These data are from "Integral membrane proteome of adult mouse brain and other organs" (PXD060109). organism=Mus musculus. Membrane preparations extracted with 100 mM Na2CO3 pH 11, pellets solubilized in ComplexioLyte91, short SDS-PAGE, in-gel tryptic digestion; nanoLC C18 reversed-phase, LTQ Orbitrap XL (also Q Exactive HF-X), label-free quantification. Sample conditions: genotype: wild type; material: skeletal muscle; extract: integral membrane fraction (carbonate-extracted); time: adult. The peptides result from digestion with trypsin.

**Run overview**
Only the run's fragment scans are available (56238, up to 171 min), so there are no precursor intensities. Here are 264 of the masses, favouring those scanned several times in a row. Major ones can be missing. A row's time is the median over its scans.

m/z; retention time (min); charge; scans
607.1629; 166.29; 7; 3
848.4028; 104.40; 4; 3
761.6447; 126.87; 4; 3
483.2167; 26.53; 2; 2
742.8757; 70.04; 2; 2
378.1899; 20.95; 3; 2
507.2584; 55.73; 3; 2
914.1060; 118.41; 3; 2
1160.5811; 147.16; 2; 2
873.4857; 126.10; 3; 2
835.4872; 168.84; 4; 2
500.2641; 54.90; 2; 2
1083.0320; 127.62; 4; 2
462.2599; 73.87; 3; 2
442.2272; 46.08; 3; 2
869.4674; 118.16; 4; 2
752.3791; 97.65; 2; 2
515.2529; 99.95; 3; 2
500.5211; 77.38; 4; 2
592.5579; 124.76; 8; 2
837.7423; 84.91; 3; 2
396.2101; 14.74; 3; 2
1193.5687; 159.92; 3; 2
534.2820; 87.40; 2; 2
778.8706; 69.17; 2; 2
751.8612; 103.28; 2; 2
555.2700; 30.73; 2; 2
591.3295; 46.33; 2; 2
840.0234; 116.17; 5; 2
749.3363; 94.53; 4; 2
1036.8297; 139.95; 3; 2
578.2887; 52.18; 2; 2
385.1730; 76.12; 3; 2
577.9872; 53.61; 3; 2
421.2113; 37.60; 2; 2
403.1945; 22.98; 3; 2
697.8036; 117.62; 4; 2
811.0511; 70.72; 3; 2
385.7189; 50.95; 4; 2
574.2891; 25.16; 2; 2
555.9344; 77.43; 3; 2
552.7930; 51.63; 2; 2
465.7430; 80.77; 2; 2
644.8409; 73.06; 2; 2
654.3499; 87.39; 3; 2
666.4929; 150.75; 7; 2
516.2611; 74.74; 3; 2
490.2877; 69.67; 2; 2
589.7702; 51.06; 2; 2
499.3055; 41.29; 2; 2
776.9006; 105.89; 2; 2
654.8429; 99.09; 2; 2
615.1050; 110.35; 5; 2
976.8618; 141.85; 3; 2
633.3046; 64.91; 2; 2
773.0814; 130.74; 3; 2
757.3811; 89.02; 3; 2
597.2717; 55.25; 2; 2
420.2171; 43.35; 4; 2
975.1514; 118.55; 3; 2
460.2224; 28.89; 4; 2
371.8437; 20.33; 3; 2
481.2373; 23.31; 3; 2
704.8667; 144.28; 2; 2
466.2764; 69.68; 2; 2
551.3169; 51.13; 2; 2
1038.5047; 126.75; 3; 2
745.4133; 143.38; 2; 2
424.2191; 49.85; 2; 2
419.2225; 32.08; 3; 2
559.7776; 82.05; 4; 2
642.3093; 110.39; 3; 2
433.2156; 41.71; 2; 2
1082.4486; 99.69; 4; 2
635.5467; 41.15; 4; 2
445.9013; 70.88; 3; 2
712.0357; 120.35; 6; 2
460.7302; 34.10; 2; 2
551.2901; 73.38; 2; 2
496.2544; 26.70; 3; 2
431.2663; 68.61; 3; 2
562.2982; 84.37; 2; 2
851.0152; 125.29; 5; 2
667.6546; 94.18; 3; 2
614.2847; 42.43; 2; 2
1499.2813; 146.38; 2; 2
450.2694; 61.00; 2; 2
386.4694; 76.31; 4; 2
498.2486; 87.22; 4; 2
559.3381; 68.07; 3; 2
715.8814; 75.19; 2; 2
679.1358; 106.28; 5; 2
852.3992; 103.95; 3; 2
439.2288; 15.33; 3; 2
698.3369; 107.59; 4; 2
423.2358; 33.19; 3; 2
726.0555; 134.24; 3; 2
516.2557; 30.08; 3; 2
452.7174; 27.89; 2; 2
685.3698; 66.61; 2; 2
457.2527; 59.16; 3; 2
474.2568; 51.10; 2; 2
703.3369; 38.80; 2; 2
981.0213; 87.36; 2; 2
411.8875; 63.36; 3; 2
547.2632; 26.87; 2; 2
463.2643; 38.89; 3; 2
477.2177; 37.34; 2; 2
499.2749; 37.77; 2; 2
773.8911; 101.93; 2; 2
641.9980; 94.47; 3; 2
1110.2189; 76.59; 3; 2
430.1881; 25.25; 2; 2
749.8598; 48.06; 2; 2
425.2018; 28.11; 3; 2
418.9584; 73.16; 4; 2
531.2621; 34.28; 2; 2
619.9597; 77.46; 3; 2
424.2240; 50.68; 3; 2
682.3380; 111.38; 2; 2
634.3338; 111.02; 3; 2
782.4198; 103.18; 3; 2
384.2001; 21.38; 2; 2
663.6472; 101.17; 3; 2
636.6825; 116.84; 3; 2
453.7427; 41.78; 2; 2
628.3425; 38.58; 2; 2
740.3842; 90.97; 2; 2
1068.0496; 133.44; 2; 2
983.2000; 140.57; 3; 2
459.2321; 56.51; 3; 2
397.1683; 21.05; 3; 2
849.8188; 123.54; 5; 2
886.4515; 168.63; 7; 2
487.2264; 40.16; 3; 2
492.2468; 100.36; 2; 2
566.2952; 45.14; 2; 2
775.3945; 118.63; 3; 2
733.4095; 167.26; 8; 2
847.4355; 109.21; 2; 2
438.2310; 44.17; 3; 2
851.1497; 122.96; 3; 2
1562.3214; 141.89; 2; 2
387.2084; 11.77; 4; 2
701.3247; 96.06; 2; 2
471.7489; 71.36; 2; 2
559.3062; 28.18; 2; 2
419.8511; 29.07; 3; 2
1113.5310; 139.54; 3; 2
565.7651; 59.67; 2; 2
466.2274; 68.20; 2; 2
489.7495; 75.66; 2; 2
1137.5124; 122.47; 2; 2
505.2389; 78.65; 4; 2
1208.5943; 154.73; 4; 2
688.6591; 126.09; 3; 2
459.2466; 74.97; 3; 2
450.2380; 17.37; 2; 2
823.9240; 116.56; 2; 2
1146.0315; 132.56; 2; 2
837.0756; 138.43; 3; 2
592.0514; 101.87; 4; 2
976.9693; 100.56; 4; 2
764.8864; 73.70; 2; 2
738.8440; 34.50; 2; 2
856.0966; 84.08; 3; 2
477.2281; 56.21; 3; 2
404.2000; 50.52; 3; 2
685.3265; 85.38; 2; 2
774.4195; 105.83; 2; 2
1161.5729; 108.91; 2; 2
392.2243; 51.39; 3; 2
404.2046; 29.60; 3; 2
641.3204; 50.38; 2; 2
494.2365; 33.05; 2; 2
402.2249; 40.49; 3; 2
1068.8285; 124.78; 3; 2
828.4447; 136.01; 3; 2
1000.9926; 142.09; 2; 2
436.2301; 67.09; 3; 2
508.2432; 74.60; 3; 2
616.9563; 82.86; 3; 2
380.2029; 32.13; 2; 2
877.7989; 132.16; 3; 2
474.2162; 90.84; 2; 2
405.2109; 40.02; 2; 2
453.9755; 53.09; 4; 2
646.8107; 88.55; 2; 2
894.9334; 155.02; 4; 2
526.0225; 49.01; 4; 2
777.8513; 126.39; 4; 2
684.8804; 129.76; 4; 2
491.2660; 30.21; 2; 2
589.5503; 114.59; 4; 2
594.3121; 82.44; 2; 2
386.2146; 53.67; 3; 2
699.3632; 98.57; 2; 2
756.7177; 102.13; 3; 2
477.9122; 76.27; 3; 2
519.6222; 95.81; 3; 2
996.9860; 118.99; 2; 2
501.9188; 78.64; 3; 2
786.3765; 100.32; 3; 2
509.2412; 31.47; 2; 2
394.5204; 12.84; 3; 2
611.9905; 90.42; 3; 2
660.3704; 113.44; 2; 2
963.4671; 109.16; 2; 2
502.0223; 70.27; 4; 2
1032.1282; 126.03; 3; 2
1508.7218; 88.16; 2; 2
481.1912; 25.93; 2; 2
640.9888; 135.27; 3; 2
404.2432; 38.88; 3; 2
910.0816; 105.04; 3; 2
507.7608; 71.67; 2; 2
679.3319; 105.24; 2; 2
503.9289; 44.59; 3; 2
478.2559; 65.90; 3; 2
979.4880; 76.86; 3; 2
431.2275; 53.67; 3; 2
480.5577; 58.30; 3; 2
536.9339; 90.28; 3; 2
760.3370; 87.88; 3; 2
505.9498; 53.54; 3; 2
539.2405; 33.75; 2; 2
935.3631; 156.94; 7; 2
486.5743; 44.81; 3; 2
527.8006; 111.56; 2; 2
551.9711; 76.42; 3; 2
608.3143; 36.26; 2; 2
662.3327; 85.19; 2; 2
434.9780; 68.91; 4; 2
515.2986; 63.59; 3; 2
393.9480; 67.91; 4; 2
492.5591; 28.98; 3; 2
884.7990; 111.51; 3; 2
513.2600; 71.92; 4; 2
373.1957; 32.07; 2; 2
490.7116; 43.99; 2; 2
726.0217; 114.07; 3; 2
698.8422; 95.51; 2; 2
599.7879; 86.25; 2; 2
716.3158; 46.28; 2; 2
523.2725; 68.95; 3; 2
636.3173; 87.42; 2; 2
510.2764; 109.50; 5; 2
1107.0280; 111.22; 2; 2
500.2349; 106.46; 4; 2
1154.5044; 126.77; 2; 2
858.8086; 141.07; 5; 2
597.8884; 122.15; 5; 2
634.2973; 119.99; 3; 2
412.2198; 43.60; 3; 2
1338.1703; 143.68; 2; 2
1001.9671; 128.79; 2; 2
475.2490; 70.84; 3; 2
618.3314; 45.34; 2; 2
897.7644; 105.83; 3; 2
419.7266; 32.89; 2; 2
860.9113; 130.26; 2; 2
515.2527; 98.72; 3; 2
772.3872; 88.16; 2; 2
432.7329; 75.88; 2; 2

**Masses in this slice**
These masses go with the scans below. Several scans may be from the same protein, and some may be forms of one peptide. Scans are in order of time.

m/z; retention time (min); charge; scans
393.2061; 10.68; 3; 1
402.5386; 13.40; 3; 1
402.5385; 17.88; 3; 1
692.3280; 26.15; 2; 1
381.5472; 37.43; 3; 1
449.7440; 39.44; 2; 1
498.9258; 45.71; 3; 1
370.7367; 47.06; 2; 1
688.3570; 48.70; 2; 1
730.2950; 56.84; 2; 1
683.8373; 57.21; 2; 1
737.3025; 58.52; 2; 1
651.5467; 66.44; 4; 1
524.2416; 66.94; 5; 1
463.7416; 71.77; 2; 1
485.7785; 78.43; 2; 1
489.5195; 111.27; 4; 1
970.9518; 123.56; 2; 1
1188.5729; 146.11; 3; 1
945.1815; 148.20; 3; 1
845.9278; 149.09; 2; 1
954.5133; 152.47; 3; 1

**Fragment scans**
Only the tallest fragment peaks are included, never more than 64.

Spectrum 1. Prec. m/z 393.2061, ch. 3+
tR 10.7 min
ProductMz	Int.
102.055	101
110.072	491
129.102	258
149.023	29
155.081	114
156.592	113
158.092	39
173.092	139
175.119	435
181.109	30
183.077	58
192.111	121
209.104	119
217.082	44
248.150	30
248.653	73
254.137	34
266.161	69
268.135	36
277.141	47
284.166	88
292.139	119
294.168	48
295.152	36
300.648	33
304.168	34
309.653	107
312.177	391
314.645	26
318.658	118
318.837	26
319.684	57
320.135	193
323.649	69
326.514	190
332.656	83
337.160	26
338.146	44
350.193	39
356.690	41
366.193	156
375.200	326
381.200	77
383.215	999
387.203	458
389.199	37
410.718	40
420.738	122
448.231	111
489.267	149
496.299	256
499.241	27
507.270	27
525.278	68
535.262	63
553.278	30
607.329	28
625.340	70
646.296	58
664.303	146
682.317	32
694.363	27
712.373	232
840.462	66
Annotated peaks: y1 +R 175.12 | y2 +H 312.18 | y2^2+ 156.59 | y3 +A 383.22 | y3^2+ 192.11 | y4 +I 496.30 | y4^2+ 248.65 | y5 +E 625.34 | y6 +S 712.37 | y6^2+ 356.69 | y7 +K 840.46 | y7^2+ 420.74 | y8^2+ +H 489.27 | y8^3+ 326.51 | y9^3+ +A 350.19 | b3 +EAH 338.15 | b5 +KS 553.28 | b5^2+ 277.14 | b6 +E 682.32 | y1-17 158.09 | y2-18 294.17 | y2-17 295.15 | y5-18 607.33 | y5-18^2+ 304.17 | y6-18 694.36 | b2-18 183.08 | b3-18 320.14 | b4-18 448.23 | b5-18 535.26 | b5-18^2+ 268.14 | b6-18 664.30 | b6-18^2+ 332.66 | b7-18^2+ 389.20 | a1 102.06 | a2 173.09 | a5 525.28 | p-18^3+ 387.20 | internal-AH-28 181.11 | internal-AH 209.10 | internal-SE 217.08 | internal-HK 266.16 | imm. H 110.07
Interpretation: EAHKSEIAHR
Assignment confidence: 99%

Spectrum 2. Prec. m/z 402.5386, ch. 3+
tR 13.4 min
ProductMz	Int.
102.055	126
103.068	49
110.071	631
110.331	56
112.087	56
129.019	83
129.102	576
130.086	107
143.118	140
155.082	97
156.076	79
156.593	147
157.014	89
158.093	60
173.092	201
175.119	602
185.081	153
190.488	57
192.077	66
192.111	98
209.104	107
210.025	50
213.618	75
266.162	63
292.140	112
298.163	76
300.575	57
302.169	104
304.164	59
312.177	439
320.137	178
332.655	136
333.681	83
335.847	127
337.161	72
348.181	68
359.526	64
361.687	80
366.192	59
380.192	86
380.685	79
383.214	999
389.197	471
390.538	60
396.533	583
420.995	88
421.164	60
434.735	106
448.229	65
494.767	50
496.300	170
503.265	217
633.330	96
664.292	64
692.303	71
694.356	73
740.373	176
Compared with scan 1, this peptide measures about 28.00 Da heavier. The peaks in common include that scan's y1, y2, y2^2+, y3, y3^2+ and y4. Shifted by that mass, divided by the ion's charge: scan 1's y6 to 740.37, y7^2+ to 434.74, y8^2+ to 503.27, y8^3+ to 335.85, y9^3+ to 359.53.
Annotated peaks: y1 +R 175.12 | y2 +H 312.18 | y2^2+ 156.59 | y3 +A 383.21 | y3^2+ 192.11 | y4 +I 496.30 | y6 +S[+27.9949]E 740.37 | y7^2+ +K 434.74 | y8^2+ +H 503.27 | y8^3+ 335.85 | y9^3+ +A 359.53 | y1-17 158.09 | y3-17 366.19 | y6-18^2+ 361.69 | b3-18 320.14 | b4-18 448.23 | b6-18 692.30 | a1 102.06 | a2 173.09 | p-18^3+ 396.53 | internal-AH 209.10 | internal-HK 266.16 | imm. H 110.07 | imm. R-17 112.09
Interpretation: EAHKS[+27.9949]EIAHR
Assignment confidence: 85%
Not ruled out: anything else - 15%

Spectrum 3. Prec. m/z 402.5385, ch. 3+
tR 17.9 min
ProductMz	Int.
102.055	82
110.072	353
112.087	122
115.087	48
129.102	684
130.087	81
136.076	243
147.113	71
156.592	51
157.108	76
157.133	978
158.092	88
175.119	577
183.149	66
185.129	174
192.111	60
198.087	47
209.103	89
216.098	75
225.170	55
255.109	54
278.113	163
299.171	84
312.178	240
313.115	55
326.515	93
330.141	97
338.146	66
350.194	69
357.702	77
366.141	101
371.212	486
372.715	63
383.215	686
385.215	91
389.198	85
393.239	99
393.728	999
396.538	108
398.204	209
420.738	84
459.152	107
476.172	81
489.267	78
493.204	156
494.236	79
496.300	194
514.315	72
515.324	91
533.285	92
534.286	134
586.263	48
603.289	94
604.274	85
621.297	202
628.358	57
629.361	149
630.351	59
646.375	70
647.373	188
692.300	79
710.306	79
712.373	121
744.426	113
The same precursor as scan 2, but 4 min later. A modification may sit on another residue here, which would move the fragments between the two sites. Shared peaks include scan 2's y1, y2, y2^2+, y3, y3^2+ and y4.
Annotated peaks: y1 +R 175.12 | y2 +H 312.18 | y2^2+ 156.59 | y3 +A 383.22 | y3^2+ 192.11 | y4 +I 496.30 | y6 +SE 712.37 | y7^2+ +K 420.74 | y8^2+ +H 489.27 | y8^3+ 326.52 | y9^3+ +A 350.19 | b3 +[+27.9949]-EAH 366.14 | b4 +K 494.24 | b6 +SE 710.31 | y1-18 157.11 | y1-17 158.09 | b6-18 692.30 | a3 338.15 | p-18^3+ 396.54 | imm. E 102.06 | imm. H 110.07 | imm. R-17 112.09
Interpretation: [+27.9949]-EAHKSEIAHR
Assignment confidence: 75%
Not ruled out: anything else - 25%

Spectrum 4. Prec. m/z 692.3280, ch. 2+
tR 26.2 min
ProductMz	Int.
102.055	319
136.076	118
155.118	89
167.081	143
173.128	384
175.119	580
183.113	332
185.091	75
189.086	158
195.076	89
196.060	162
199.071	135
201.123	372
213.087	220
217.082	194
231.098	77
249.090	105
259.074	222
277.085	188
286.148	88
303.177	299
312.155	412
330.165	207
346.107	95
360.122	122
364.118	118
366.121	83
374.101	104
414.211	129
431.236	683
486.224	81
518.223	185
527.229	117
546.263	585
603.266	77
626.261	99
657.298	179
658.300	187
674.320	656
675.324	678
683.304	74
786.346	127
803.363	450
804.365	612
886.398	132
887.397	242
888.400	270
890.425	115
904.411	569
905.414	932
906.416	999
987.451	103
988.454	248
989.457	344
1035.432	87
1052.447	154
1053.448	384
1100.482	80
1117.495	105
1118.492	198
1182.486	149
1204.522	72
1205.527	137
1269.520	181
Annotated peaks: -
Interpretation: none found
Several fragments fit a peptide of similar m/z: LSEM[+15.9949]TEQDQQR (2+), giving y1 175.12 | b2 201.12 | y2 303.18 | b3 330.17 | y3 431.24 | y4 546.26 | y5 674.32 | y6 803.36 | y7 904.41

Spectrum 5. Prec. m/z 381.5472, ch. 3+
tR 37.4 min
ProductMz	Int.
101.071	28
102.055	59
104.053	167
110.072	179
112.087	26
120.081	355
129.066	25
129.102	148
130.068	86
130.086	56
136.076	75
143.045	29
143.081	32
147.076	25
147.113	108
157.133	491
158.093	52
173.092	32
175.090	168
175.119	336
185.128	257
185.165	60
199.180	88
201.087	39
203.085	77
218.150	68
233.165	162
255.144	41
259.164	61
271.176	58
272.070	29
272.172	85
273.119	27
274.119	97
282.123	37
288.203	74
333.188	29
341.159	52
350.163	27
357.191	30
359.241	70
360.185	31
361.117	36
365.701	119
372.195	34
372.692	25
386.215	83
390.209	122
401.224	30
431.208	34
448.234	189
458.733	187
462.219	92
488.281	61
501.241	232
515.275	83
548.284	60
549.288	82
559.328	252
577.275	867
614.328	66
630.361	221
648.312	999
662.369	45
Annotated peaks: -
Interpretation: unassigned

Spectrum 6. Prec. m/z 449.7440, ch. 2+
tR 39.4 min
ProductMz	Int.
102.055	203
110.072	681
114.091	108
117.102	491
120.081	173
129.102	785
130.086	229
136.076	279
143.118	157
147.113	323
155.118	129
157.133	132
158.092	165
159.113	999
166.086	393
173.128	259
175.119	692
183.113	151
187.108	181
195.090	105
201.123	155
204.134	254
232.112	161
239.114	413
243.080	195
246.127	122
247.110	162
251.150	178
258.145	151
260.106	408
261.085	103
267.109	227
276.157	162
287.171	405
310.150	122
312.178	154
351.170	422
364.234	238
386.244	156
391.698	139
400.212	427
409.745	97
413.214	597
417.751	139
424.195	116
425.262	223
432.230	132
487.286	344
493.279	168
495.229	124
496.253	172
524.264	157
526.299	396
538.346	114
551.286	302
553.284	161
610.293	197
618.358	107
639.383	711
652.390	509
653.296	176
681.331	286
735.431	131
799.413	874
Annotated peaks: y1 +K 147.11 | y2 +E 276.16 | y3 +H 413.21 | y4 +L 526.30 | y5 +L 639.38 | y6 +C[+57.0215] 799.41 | y6^2+ 400.21 | b2 +VC[+57.0215] 260.11 | y1-18 129.10 | y1-17 130.09 | y2-18 258.15 | y6-17^2+ 391.70 | a2 232.11 | internal-LLH 364.23 | internal-LLHE 493.28 | internal-C[+57.0215]LLH 524.26 | imm. E 102.06 | imm. H 110.07
Interpretation: VC[+57.0215]LLHEK
Assignment confidence: 99%
Probably co-isolated: SVTHANALTVM[+15.9949]GK (3+), giving b2 187.11 | y2 204.13 | y3 351.17 | b5 496.25 | y5 551.29 | b6 610.29 | b7 681.33

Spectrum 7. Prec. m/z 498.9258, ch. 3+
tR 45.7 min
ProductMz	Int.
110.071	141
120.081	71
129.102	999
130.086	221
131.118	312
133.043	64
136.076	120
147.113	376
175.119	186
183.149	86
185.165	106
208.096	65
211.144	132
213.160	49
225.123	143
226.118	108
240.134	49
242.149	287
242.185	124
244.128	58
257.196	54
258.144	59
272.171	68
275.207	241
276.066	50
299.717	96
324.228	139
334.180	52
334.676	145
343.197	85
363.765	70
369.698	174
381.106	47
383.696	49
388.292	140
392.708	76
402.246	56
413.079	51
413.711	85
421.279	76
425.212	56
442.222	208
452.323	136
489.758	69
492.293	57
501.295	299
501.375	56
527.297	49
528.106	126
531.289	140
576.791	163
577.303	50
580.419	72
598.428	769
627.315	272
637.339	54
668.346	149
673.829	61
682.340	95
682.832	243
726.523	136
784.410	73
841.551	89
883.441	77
Annotated peaks: y1 +K 147.11 | y2 +K 275.21 | y3 +L 388.29 | y4 +L 501.38 | y5 +P 598.43 | y5^2+ 299.72 | y6 +K 726.52 | y6^2+ 363.77 | y7 +D 841.55 | y7^2+ 421.28 | y8^2+ +C[+57.0215] 501.30 | y9^2+ +C[+47.9847] 576.79 | y10^2+ +T 627.32 | b2 +LQ 242.15 | b3 +T 343.20 | y1-18 129.10 | y1-17 130.09 | y2-18 257.20 | y8-18^2+ 492.29 | y11-18^2+ 682.34 | y11-17^2+ 682.83 | b2-17 225.12 | internal-PL-28 183.15 | internal-PL 211.14 | internal-LK 242.19 | internal-DK 244.13 | internal-C[+57.0215]D 276.07 | internal-PLL 324.23 | internal-QTC[+47.9847] 381.11 | internal-TC[+47.9847]C[+57.0215] 413.08 | internal-KPLL 452.32 | internal-TC[+47.9847]C[+57.0215]D 528.11 | imm. C(cam) 133.04
Interpretation: LQTC[+47.9847]C[+57.0215]DKPLLKK
Assignment confidence: 90%

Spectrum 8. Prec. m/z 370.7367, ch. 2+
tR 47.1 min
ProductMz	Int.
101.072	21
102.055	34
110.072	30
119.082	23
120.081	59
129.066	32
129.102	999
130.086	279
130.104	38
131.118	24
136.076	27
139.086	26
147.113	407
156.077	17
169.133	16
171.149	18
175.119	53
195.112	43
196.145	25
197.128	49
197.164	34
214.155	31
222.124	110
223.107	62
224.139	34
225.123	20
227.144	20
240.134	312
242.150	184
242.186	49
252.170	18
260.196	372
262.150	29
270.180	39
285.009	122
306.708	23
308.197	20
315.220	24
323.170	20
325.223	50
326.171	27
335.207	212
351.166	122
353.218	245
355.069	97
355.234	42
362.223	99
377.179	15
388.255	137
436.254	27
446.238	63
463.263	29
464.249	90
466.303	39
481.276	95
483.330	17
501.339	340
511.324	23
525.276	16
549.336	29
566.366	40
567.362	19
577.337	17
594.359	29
Annotated peaks: y1 +K 147.11 | y4 +IAG 388.26 | y5 +I 501.34 | y6^2+ +K 315.22 | b2 +[-17.0265]-QK 240.13 | b3 +I 353.22 | b4 +I 466.30 | b6 +AG 594.36 | y1-18 129.10 | y1-17 130.09 | y6-17^2+ 306.71 | b2-18 222.12 | b2-17 223.11 | b3-18 335.21 | b6-17 577.34 | a3 325.22 | a6 566.37 | p-17^2+ 362.22 | internal-AG 129.07 | internal-IAG 242.15 | internal-KI 242.19 | internal-IIAG 355.23 | imm. Q 101.07 | y1-18 13C 130.10
Interpretation: [-17.0265]-QKIIAGK
Assignment confidence: 95%

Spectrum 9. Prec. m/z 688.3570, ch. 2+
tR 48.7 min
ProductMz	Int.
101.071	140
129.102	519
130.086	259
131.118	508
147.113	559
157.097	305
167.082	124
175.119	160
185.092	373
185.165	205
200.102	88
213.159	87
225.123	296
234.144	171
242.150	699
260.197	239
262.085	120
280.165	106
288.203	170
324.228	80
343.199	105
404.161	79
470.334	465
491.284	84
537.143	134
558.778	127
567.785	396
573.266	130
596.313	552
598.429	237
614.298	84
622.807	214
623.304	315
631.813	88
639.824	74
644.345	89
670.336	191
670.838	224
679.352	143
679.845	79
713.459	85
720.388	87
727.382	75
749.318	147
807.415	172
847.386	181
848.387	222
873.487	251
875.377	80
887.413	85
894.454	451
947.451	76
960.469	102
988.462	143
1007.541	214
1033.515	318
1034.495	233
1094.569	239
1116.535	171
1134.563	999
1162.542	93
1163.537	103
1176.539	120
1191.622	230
Against scan 7, the neutral mass is about 119.06 Da lighter. The peaks in common include scan 7's b2, b3 and y1. Shifted by that mass, divided by the ion's charge: that scan's y10^2+ to 567.79 (y9^2+ here).
Annotated peaks: y1 +K 147.11 | y2 +L 260.20 | y4 +PL 470.33 | y5 +K 598.43 | y6 +D 713.46 | y7 +C[+57.0215] 873.49 | y8 +C[+57.0215] 1033.52 | y9 +T 1134.56 | y9^2+ 567.79 | y10^2+ +Q 631.81 | b2 +LQ 242.15 | b3 +T 343.20 | y1-18 129.10 | y1-17 130.09 | y9-18^2+ 558.78 | y10-18^2+ 622.81 | y10-17^2+ 623.30 | b2-17 225.12 | p-18^2+ 679.35 | p-17^2+ 679.85 | internal-TC[+57.0215] 262.09 | internal-PLL 324.23 | internal-C[+57.0215]DK 404.16 | internal-TC[+57.0215]C[+57.0215]D 537.14 | imm. Q 101.07
Interpretation: LQTC[+57.0215]C[+57.0215]DKPLLK
Assignment confidence: 99%

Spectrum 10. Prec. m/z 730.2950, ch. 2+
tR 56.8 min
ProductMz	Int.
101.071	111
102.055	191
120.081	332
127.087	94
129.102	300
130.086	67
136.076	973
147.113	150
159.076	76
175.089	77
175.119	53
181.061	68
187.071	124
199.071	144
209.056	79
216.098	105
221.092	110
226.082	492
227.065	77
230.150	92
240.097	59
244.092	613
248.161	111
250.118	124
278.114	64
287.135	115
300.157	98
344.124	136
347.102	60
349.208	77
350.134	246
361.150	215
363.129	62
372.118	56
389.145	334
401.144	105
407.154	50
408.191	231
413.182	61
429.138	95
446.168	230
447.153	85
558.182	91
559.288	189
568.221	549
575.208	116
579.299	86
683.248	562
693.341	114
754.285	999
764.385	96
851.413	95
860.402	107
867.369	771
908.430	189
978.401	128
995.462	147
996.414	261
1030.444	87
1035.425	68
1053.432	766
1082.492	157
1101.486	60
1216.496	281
Annotated peaks: y1 +K 147.11 | y2 +T 248.16 | y3 +C[+57.0215] 408.19 | y4 +C[+57.0215] 568.22 | y5 +D 683.25 | y6 +A 754.29 | y7 +L 867.37 | y8 +E 996.41 | y9 +G 1053.43 | y10 +Y 1216.50 | b2 +EN 244.09 | b3 +Y 407.15 | y1-18 129.10 | y1-17 130.09 | y2-18 230.15 | y8-18 978.40 | y9-18 1035.43 | b2-18 226.08 | b2-17 227.07 | b3-18 389.15 | b4-18 446.17 | b4-17 447.15 | b5-18 575.21 | a1 102.06 | a2 216.10 | internal-GE-28 159.08 | internal-GE 187.07 | internal-YG 221.09 | internal-NY-28 250.12 | internal-NY 278.11 | internal-GEL 300.16 | internal-ADC[+57.0215] 347.10 | internal-YGE 350.13 | imm. Y 136.08
Interpretation: ENYGELADC[+57.0215]C[+57.0215]TK
Assignment confidence: 99%

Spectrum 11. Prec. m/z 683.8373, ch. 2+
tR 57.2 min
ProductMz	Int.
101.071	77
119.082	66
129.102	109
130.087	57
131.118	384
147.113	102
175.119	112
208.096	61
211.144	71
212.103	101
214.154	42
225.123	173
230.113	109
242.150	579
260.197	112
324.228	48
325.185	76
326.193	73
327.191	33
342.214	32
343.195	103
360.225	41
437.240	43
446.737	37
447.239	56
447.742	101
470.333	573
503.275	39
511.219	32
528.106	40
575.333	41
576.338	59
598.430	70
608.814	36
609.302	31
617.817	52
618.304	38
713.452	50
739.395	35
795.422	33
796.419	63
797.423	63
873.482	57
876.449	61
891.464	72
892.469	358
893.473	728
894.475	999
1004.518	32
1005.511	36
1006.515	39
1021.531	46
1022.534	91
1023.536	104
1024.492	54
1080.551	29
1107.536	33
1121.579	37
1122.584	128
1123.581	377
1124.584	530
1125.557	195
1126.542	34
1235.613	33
Against scan 9, the neutral mass is about 9.04 Da lighter. Shared peaks include that scan's b2, b3, y1, y2, y4, y5, y6 and y7. Moved by the same mass: scan 9's y8 to 1024.49.
Annotated peaks: y1 +K 147.11 | y2 +L 260.20 | y4 +PL 470.33 | y5 +K 598.43 | y6 +D 713.45 | y7 +C[+57.0215] 873.48 | y7^2+ 437.24 | y8 +C[+47.9847] 1024.49 | b2 +LQ 242.15 | b3 +T 343.20 | y1-18 129.10 | y1-17 130.09 | y9-18 1107.54 | b2-17 225.12 | b3-18 325.19 | a2 214.15 | internal-PLL 324.23 | internal-TC[+47.9847]C[+57.0215]D 528.11 | imm. Q 101.07
Interpretation: LQTC[+47.9847]C[+57.0215]DKPLLK
Assignment confidence: 90%

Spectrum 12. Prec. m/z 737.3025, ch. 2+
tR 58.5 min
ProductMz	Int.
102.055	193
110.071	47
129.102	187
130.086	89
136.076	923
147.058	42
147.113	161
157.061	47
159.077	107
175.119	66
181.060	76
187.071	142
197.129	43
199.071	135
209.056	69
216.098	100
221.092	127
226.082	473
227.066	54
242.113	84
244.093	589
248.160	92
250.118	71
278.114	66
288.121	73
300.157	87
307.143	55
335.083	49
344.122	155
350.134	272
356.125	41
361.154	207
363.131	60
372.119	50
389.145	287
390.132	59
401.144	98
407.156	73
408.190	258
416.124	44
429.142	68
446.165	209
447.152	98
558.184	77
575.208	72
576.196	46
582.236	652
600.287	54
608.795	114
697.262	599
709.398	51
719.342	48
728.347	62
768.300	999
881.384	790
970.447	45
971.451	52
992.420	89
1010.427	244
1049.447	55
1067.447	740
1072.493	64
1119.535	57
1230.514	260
Compared with scan 10, the neutral mass is about 14.02 Da heavier. Shared peaks include scan 10's b2, b3, y1, y2 and y3. Moved by the same mass: scan 10's y4 to 582.24, y5 to 697.26, y6 to 768.30, y7 to 881.38, y8 to 1010.43.
Annotated peaks: y1 +K 147.11 | y2 +T 248.16 | y3 +C[+57.0215] 408.19 | y4 +C[+71.0371] 582.24 | y5 +D 697.26 | y6 +A 768.30 | y7 +L 881.38 | y8 +E 1010.43 | y9 +G 1067.45 | y10 +Y 1230.51 | b2 +EN 244.09 | b3 +Y 407.16 | y1-18 129.10 | y1-17 130.09 | y8-18 992.42 | y9-18 1049.45 | b2-18 226.08 | b2-17 227.07 | b3-18 389.15 | b3-17 390.13 | b4-18 446.17 | b4-17 447.15 | b5-18 575.21 | b5-17 576.20 | a1 102.06 | a2 216.10 | internal-GE-28 159.08 | internal-GE 187.07 | internal-YG 221.09 | internal-NY-28 250.12 | internal-NY 278.11 | internal-GEL 300.16 | internal-C[+71.0371]C[+57.0215] 335.08 | internal-YGE 350.13 | imm. Y 136.08
Interpretation: ENYGELADC[+71.0371]C[+57.0215]TK
Assignment confidence: 90%

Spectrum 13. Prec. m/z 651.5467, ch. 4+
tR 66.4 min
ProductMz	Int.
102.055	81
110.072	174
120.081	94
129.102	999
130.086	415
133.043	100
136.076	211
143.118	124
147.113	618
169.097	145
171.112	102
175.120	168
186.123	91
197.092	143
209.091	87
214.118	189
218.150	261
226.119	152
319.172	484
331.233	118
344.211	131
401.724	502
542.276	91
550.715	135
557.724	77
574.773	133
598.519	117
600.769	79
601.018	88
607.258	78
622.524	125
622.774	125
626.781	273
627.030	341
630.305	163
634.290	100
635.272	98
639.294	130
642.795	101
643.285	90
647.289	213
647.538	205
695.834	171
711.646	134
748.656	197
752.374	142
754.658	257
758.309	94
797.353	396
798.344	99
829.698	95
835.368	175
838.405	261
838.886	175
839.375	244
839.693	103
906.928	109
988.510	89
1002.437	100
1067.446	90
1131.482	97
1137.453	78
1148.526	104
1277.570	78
Annotated peaks: y1 +K 147.11 | y2 +A 218.15 | y3 +L 331.23 | y6^2+ +RAE 344.21 | y7^2+ +D 401.72 | y9 +AD 988.51 | y10 +C[+57.0215] 1148.53 | y10^2+ 574.77 | y11 +E 1277.57 | y11^2+ 639.29 | y12^2+ +L 695.83 | y13^2+ +L 752.37 | y15^2+ +GD 838.41 | y16^2+ +H 906.93 | y18^3+ +C[+57.0215]C[+57.0215] 711.65 | y19^2+ +E 1131.48 | y19^3+ 754.66 | y20^3+ +K 797.35 | y21^3+ +N 835.37 | y21^4+ 626.78 | b2 +VN 214.12 | b9^2+ 550.72 | b10^2+ +L 607.26 | b19^3+ 758.31 | y1-18 129.10 | y1-17 130.09 | b2-17 197.09 | a2 186.12 | p-17^4+ 647.29 | imm. E 102.06 | imm. H 110.07 | imm. C(cam) 133.04 | y21^4+ 13C 627.03 | p-17^4+ 13C 647.54
Interpretation: VNKEC[+57.0215]C[+57.0215]HGDLLEC[+57.0215]ADDRAELAK
Assignment confidence: 99%

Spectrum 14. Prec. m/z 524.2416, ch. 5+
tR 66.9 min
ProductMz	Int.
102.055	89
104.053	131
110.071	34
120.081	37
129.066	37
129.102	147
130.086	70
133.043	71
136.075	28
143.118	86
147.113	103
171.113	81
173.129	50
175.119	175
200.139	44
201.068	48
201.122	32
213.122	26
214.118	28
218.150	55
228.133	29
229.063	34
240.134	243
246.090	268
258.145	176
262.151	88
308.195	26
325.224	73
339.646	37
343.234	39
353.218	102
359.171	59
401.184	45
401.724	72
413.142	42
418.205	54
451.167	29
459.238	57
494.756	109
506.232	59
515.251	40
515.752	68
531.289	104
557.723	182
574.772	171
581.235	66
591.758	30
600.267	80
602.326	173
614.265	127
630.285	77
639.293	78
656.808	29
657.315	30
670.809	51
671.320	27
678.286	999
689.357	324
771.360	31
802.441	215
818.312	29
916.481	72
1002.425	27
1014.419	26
Annotated peaks: y1 +K 147.11 | y2 +A 218.15 | y7 802.44 | y7^2+ 401.72 | y8^2+ +D 459.24 | y9^2+ +A 494.76 | y10^2+ +C[+57.0215] 574.77 | y11^2+ +E 639.29 | b2 +VN 214.12 | b9^2+ 557.72 | b10^2+ +L 614.27 | b11^2+ +L 670.81 | y1-18 129.10 | y1-17 130.09 | y2-18 200.14 | y2-17 201.12 | y11-18^2+ 630.29 | imm. E 102.06 | imm. H 110.07 | imm. C(cam) 133.04
Interpretation: VNKEC[+57.0215]C[+57.0215]HGD[+14.0157]LLEC[+57.0215]ADDRAELAK
Assignment confidence: 15%
Not ruled out: VNK[+14.0157]EC[+57.0215]C[+57.0215]HGDLLEC[+57.0215]ADDRAELAK - 15%; VNKE[+14.0157]C[+57.0215]C[+57.0215]HGDLLEC[+57.0215]ADDRAELAK - 5%; anything else - 65%
These differ only in where the modification sits.

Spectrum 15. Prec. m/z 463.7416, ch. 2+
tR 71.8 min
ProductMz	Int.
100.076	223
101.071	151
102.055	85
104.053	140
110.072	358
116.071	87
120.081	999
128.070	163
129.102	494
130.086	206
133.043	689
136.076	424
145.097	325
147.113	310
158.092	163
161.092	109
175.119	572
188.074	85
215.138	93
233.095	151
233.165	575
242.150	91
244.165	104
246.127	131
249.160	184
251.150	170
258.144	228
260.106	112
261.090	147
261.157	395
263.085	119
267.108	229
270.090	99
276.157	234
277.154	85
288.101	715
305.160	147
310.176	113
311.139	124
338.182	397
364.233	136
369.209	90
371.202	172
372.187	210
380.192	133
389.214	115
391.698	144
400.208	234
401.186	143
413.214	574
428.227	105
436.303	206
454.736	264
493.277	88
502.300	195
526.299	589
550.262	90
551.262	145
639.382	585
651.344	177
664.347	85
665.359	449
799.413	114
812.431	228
Relative to scan 6, the neutral mass is about 28.00 Da heavier. Recurring here: scan 6's y1, y2, y3, y4, y5, y6 and y6^2+. Moved by the same mass: that scan's b2 to 288.10.
Annotated peaks: y1 +K 147.11 | y2 +E 276.16 | y3 +H 413.21 | y4 +L 526.30 | y5 +L 639.38 | y6 +C[+57.0215] 799.41 | y6^2+ 400.21 | b1 +[+27.9949]-V 128.07 | b2 +C[+57.0215] 288.10 | b3 +L 401.19 | y1-18 129.10 | y1-17 130.09 | y2-18 258.14 | y6-17^2+ 391.70 | b2-18 270.09 | a1 100.08 | a2 260.11 | p-18^2+ 454.74 | internal-LLH 364.23 | internal-LHE 380.19 | internal-LLHE 493.28 | imm. E 102.06 | imm. H 110.07 | imm. C(cam) 133.04
Interpretation: [+27.9949]-VC[+57.0215]LLHEK
Assignment confidence: 90%

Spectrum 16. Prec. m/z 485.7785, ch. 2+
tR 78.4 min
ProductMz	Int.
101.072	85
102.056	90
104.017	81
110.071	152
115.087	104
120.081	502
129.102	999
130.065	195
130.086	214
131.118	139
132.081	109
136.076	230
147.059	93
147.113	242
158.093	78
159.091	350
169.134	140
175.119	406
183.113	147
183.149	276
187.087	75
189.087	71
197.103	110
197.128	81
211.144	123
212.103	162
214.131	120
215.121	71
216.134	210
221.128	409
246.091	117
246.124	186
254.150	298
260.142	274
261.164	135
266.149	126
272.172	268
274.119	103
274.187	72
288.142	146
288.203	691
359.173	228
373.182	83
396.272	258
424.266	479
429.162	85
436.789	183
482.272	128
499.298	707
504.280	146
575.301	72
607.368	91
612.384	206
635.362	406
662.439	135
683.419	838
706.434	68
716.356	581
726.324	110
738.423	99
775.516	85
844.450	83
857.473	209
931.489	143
Annotated peaks: y1 +R 175.12 | y2 +L 288.20 | y4 +PN 499.30 | y5 +I 612.38 | y6 +A 683.42 | y7 +C[+71.0371] 857.47 | b2 +LC[+71.0371] 288.14 | b3 +A 359.17 | y1-17 158.09 | y4-17 482.27 | a2 260.14
Interpretation: LC[+71.0371]AIPNLR
Assignment confidence: 90%

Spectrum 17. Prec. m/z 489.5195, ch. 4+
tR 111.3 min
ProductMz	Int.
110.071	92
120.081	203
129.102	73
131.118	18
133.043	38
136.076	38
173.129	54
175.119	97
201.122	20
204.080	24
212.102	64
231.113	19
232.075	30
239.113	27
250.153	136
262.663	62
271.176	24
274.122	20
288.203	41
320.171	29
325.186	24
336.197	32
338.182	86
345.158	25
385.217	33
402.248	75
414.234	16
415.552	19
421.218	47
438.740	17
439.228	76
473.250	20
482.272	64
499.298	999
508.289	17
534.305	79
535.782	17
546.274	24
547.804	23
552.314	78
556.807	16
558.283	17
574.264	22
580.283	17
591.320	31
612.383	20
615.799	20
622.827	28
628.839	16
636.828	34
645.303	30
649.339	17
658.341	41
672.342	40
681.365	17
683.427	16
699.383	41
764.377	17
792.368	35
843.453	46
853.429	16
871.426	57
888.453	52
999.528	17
Relative to scan 16, this peptide measures about 984.51 Da heavier. The peaks in common include scan 16's y1, y2, y4, y5 and y6.
Annotated peaks: y1 +R 175.12 | y2 +L 288.20 | y3 +N 402.25 | y4 +P 499.30 | y4^2+ 250.15 | y5 +I 612.38 | y6 +A 683.43 | y7 +C[+57.0215] 843.45 | y11^2+ 628.84 | b2 +SL 201.12 | b3 +H 338.18 | b4 +T 439.23 | b5 +L 552.31 | b6 +F 699.38 | b8 +GD 871.43 | b9 +K 999.53 | b10^2+ +L 556.81 | b11^2+ +C[+57.0215] 636.83 | b12^2+ +A 672.34 | y2-17 271.18 | y3-17 385.22 | y4-17 482.27 | y10-18^2+ 591.32 | b3-18 320.17 | b4-18 421.22 | b5-18 534.31 | b6-18 681.37 | b8-18 853.43 | b10-18^2+ 547.80 | a2 173.13 | internal-C[+57.0215]A-28 204.08 | internal-PN 212.10 | internal-C[+57.0215]A 232.08 | internal-HT 239.11 | internal-LC[+57.0215] 274.12 | internal-IPN 325.19 | internal-LC[+57.0215]A 345.16 | internal-GDKL 414.23 | internal-KLC[+57.0215]A 473.25 | imm. H 110.07 | imm. F 120.08 | imm. C(cam) 133.04
Interpretation: SLHTLFGDKLC[+57.0215]AIPNLR
Assignment confidence: 99%

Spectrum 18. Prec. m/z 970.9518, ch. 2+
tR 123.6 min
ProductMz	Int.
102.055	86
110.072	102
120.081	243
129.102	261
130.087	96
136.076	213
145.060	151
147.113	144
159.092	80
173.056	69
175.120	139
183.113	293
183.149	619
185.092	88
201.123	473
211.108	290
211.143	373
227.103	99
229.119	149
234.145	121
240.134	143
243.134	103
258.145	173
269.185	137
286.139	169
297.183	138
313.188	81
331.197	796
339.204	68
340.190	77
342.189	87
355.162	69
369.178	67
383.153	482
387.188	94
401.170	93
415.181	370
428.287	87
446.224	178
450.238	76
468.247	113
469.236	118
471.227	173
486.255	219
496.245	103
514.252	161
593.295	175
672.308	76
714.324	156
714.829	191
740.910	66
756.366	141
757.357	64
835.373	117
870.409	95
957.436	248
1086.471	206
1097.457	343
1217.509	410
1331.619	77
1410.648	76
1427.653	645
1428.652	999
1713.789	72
Annotated peaks: -
Interpretation: no confident match

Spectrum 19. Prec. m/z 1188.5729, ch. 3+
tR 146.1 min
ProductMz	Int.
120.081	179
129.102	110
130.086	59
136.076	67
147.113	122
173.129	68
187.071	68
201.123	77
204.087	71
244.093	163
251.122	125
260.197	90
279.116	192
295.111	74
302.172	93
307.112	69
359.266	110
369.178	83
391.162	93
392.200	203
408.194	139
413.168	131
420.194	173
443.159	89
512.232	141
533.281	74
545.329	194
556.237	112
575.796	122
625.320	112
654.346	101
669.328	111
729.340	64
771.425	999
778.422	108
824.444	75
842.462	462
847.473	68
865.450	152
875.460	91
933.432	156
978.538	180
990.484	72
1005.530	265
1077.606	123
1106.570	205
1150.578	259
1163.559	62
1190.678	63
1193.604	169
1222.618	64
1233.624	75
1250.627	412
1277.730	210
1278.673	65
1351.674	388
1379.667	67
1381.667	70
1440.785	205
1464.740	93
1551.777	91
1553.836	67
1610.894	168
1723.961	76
Annotated peaks: -
Interpretation: no confident match

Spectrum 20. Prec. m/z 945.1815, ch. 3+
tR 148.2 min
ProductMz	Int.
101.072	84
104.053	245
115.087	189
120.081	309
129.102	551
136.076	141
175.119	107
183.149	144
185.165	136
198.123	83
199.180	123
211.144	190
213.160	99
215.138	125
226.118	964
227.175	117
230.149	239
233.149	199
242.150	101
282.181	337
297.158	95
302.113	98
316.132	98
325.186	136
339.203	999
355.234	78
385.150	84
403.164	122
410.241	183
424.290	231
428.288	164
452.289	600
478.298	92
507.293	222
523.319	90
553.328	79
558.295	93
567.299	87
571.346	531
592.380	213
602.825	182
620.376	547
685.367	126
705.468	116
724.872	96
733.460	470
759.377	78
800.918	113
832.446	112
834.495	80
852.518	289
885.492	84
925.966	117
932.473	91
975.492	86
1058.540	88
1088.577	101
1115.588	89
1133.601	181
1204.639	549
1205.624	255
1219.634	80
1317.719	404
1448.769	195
Annotated peaks: y2 +IT 233.15 | y5 +PQL 571.35 | y8 +PLA 852.52 | b2 +TK 230.15 | b6 685.37 | b7 +F 832.45 | b10 +STL 1133.60 | b10^2+ 567.30 | b11 +A 1204.64 | b11^2+ 602.83 | b12 +I 1317.72 | b13 +M 1448.77 | b13^2+ 724.87 | y2-18 215.14 | y5-18 553.33 | y8-18 834.50 | b10-18 1115.59 | b10-18^2+ 558.30 | b17-18^2+ 925.97 | internal-PLA 282.18 | internal-APQ 297.16 | internal-PNL 325.19 | internal-PQL 339.20 | internal-QLI 355.23 | internal-LAPQ 410.24 | internal-PQLI 452.29 | internal-PLAPQ 507.29 | internal-PLAPQL 620.38 | imm. Q 101.07 | imm. M 104.05 | imm. F 120.08
Interpretation: TKPNLMFSTLAIMSTMTLPLAPQLIT
Assignment confidence: 90%

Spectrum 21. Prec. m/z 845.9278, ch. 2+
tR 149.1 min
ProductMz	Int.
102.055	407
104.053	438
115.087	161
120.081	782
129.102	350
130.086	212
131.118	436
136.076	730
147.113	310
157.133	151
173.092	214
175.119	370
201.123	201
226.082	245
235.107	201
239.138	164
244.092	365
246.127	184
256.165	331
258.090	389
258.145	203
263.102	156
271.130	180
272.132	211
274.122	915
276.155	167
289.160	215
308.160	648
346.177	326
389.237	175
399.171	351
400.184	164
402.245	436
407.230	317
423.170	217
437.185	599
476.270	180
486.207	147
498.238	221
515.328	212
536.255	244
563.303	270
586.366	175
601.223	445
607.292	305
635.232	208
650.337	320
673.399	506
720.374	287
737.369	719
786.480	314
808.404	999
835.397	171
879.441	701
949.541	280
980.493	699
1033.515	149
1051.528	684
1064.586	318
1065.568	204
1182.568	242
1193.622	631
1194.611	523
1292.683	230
Annotated peaks: y1 +R 175.12 | y2 +N 289.16 | y3 +L 402.25 | y4 +I 515.33 | y5 +A 586.37 | y6 +S 673.40 | y7 +L 786.48 | y8 +Y 949.54 | y9 +D 1064.59 | y10 +E 1193.62 | y11 +V 1292.68 | b2 +[+27.9949]-LP 239.14 | b3 +C[+57.0215] 399.17 | b4 +V 498.24 | y2-17 272.13 | imm. E 102.06 | imm. Y 136.08
Interpretation: [+27.9949]-LPC[+57.0215]VEDYLSAILNR
Assignment confidence: 90%

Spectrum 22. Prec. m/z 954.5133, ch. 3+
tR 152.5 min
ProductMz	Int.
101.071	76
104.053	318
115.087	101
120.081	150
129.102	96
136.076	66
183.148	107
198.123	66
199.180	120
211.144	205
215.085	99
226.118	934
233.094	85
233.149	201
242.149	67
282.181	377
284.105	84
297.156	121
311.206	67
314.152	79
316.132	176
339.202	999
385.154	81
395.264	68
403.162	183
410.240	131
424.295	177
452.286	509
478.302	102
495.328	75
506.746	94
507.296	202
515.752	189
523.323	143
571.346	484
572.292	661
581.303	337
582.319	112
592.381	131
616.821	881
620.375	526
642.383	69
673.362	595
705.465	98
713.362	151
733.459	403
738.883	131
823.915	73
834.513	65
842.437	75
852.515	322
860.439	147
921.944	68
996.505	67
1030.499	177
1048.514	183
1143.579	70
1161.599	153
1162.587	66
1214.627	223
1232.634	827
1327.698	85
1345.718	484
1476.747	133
Annotated peaks: y2 +IT 233.15 | y5 +PQL 571.35 | y6 +A 642.38 | y8 +PL 852.52 | b5 582.32 | b6 +M 713.36 | b7 +F 860.44 | b9 +ST 1048.51 | b10 +L 1161.60 | b10^2+ 581.30 | b11 +A 1232.63 | b11^2+ 616.82 | b12 +I 1345.72 | b12^2+ 673.36 | b13 +M 1476.75 | b13^2+ 738.88 | y8-18 834.51 | b4-18^2+ 226.12 | b9-18 1030.50 | b9-18^2+ 515.75 | b10-18 1143.58 | b10-18^2+ 572.29 | b11-18 1214.63 | b12-18 1327.70 | b15-18^2+ 823.92 | b18-18^2+ 996.51 | internal-LP-28 183.15 | internal-LP 211.14 | internal-TM-18 215.09 | internal-TM 233.09 | internal-QL 242.15 | internal-PLA 282.18 | internal-APQ 297.16 | internal-PQL 339.20 | internal-LPLA 395.26 | internal-LAPQ 410.24 | internal-PQLI 452.29 | internal-PLAPQ 507.30 | internal-PLAPQL 620.38 | imm. Q 101.07 | imm. M 104.05 | imm. F 120.08
Interpretation: [+27.9949]-TKPNLMFSTLAIMSTMTLPLAPQLIT
Assignment confidence: 25%
Not ruled out: T[+27.9949]KPNLMFSTLAIMSTMTLPLAPQLIT - 5%; anything else - 70%
These differ only in where the modification sits.

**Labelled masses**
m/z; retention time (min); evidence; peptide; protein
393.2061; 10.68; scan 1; EAHKSEIAHR; Alb
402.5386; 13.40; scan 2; EAHKS[+27.9949]EIAHR; Alb
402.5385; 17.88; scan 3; [+27.9949]-EAHKSEIAHR (uncertain); Alb, if the peptide is right
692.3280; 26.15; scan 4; no label; -
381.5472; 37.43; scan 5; no label; -
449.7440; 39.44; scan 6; VC[+57.0215]LLHEK; Alb
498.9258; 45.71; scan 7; LQTC[+47.9847]C[+57.0215]DKPLLKK; Alb
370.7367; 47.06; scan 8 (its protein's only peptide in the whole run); [-17.0265]-QKIIAGK; Sperm motility kinase X (Q8C0X8) (rests on one peptide)
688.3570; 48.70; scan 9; LQTC[+57.0215]C[+57.0215]DKPLLK; Alb
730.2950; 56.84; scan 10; ENYGELADC[+57.0215]C[+57.0215]TK; Alb
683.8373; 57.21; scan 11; LQTC[+47.9847]C[+57.0215]DKPLLK; Alb
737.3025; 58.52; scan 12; ENYGELADC[+71.0371]C[+57.0215]TK; Alb
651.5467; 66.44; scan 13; VNKEC[+57.0215]C[+57.0215]HGDLLEC[+57.0215]ADDRAELAK; Alb
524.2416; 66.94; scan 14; VNKEC[+57.0215]C[+57.0215]HGD[+14.0157]LLEC[+57.0215]ADDRAELAK (only a guess); Alb, if the peptide is right
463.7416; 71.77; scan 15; [+27.9949]-VC[+57.0215]LLHEK; Alb
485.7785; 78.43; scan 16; LC[+71.0371]AIPNLR; Alb
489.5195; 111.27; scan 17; SLHTLFGDKLC[+57.0215]AIPNLR; Alb
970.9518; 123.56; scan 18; no label; -
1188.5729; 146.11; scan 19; no label; -
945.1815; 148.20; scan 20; TKPNLMFSTLAIMSTMTLPLAPQLIT; mt-Nd2
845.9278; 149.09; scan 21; [+27.9949]-LPC[+57.0215]VEDYLSAILNR; Alb
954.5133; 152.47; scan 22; [+27.9949]-TKPNLMFSTLAIMSTMTLPLAPQLIT (only a guess); mt-Nd2, if the peptide is right

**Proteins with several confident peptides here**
- Scans 1, 2, 6, 7, 9, 10, 11, 12, 13, 15, 16, 17 and 21: 9 peptides of Albumin (Alb, P07724). These scans cover residues 25-34, 89-117, 265-286, 299-310 and 470-490 of its 608 residues. Scans 3 and 14 may belong here too.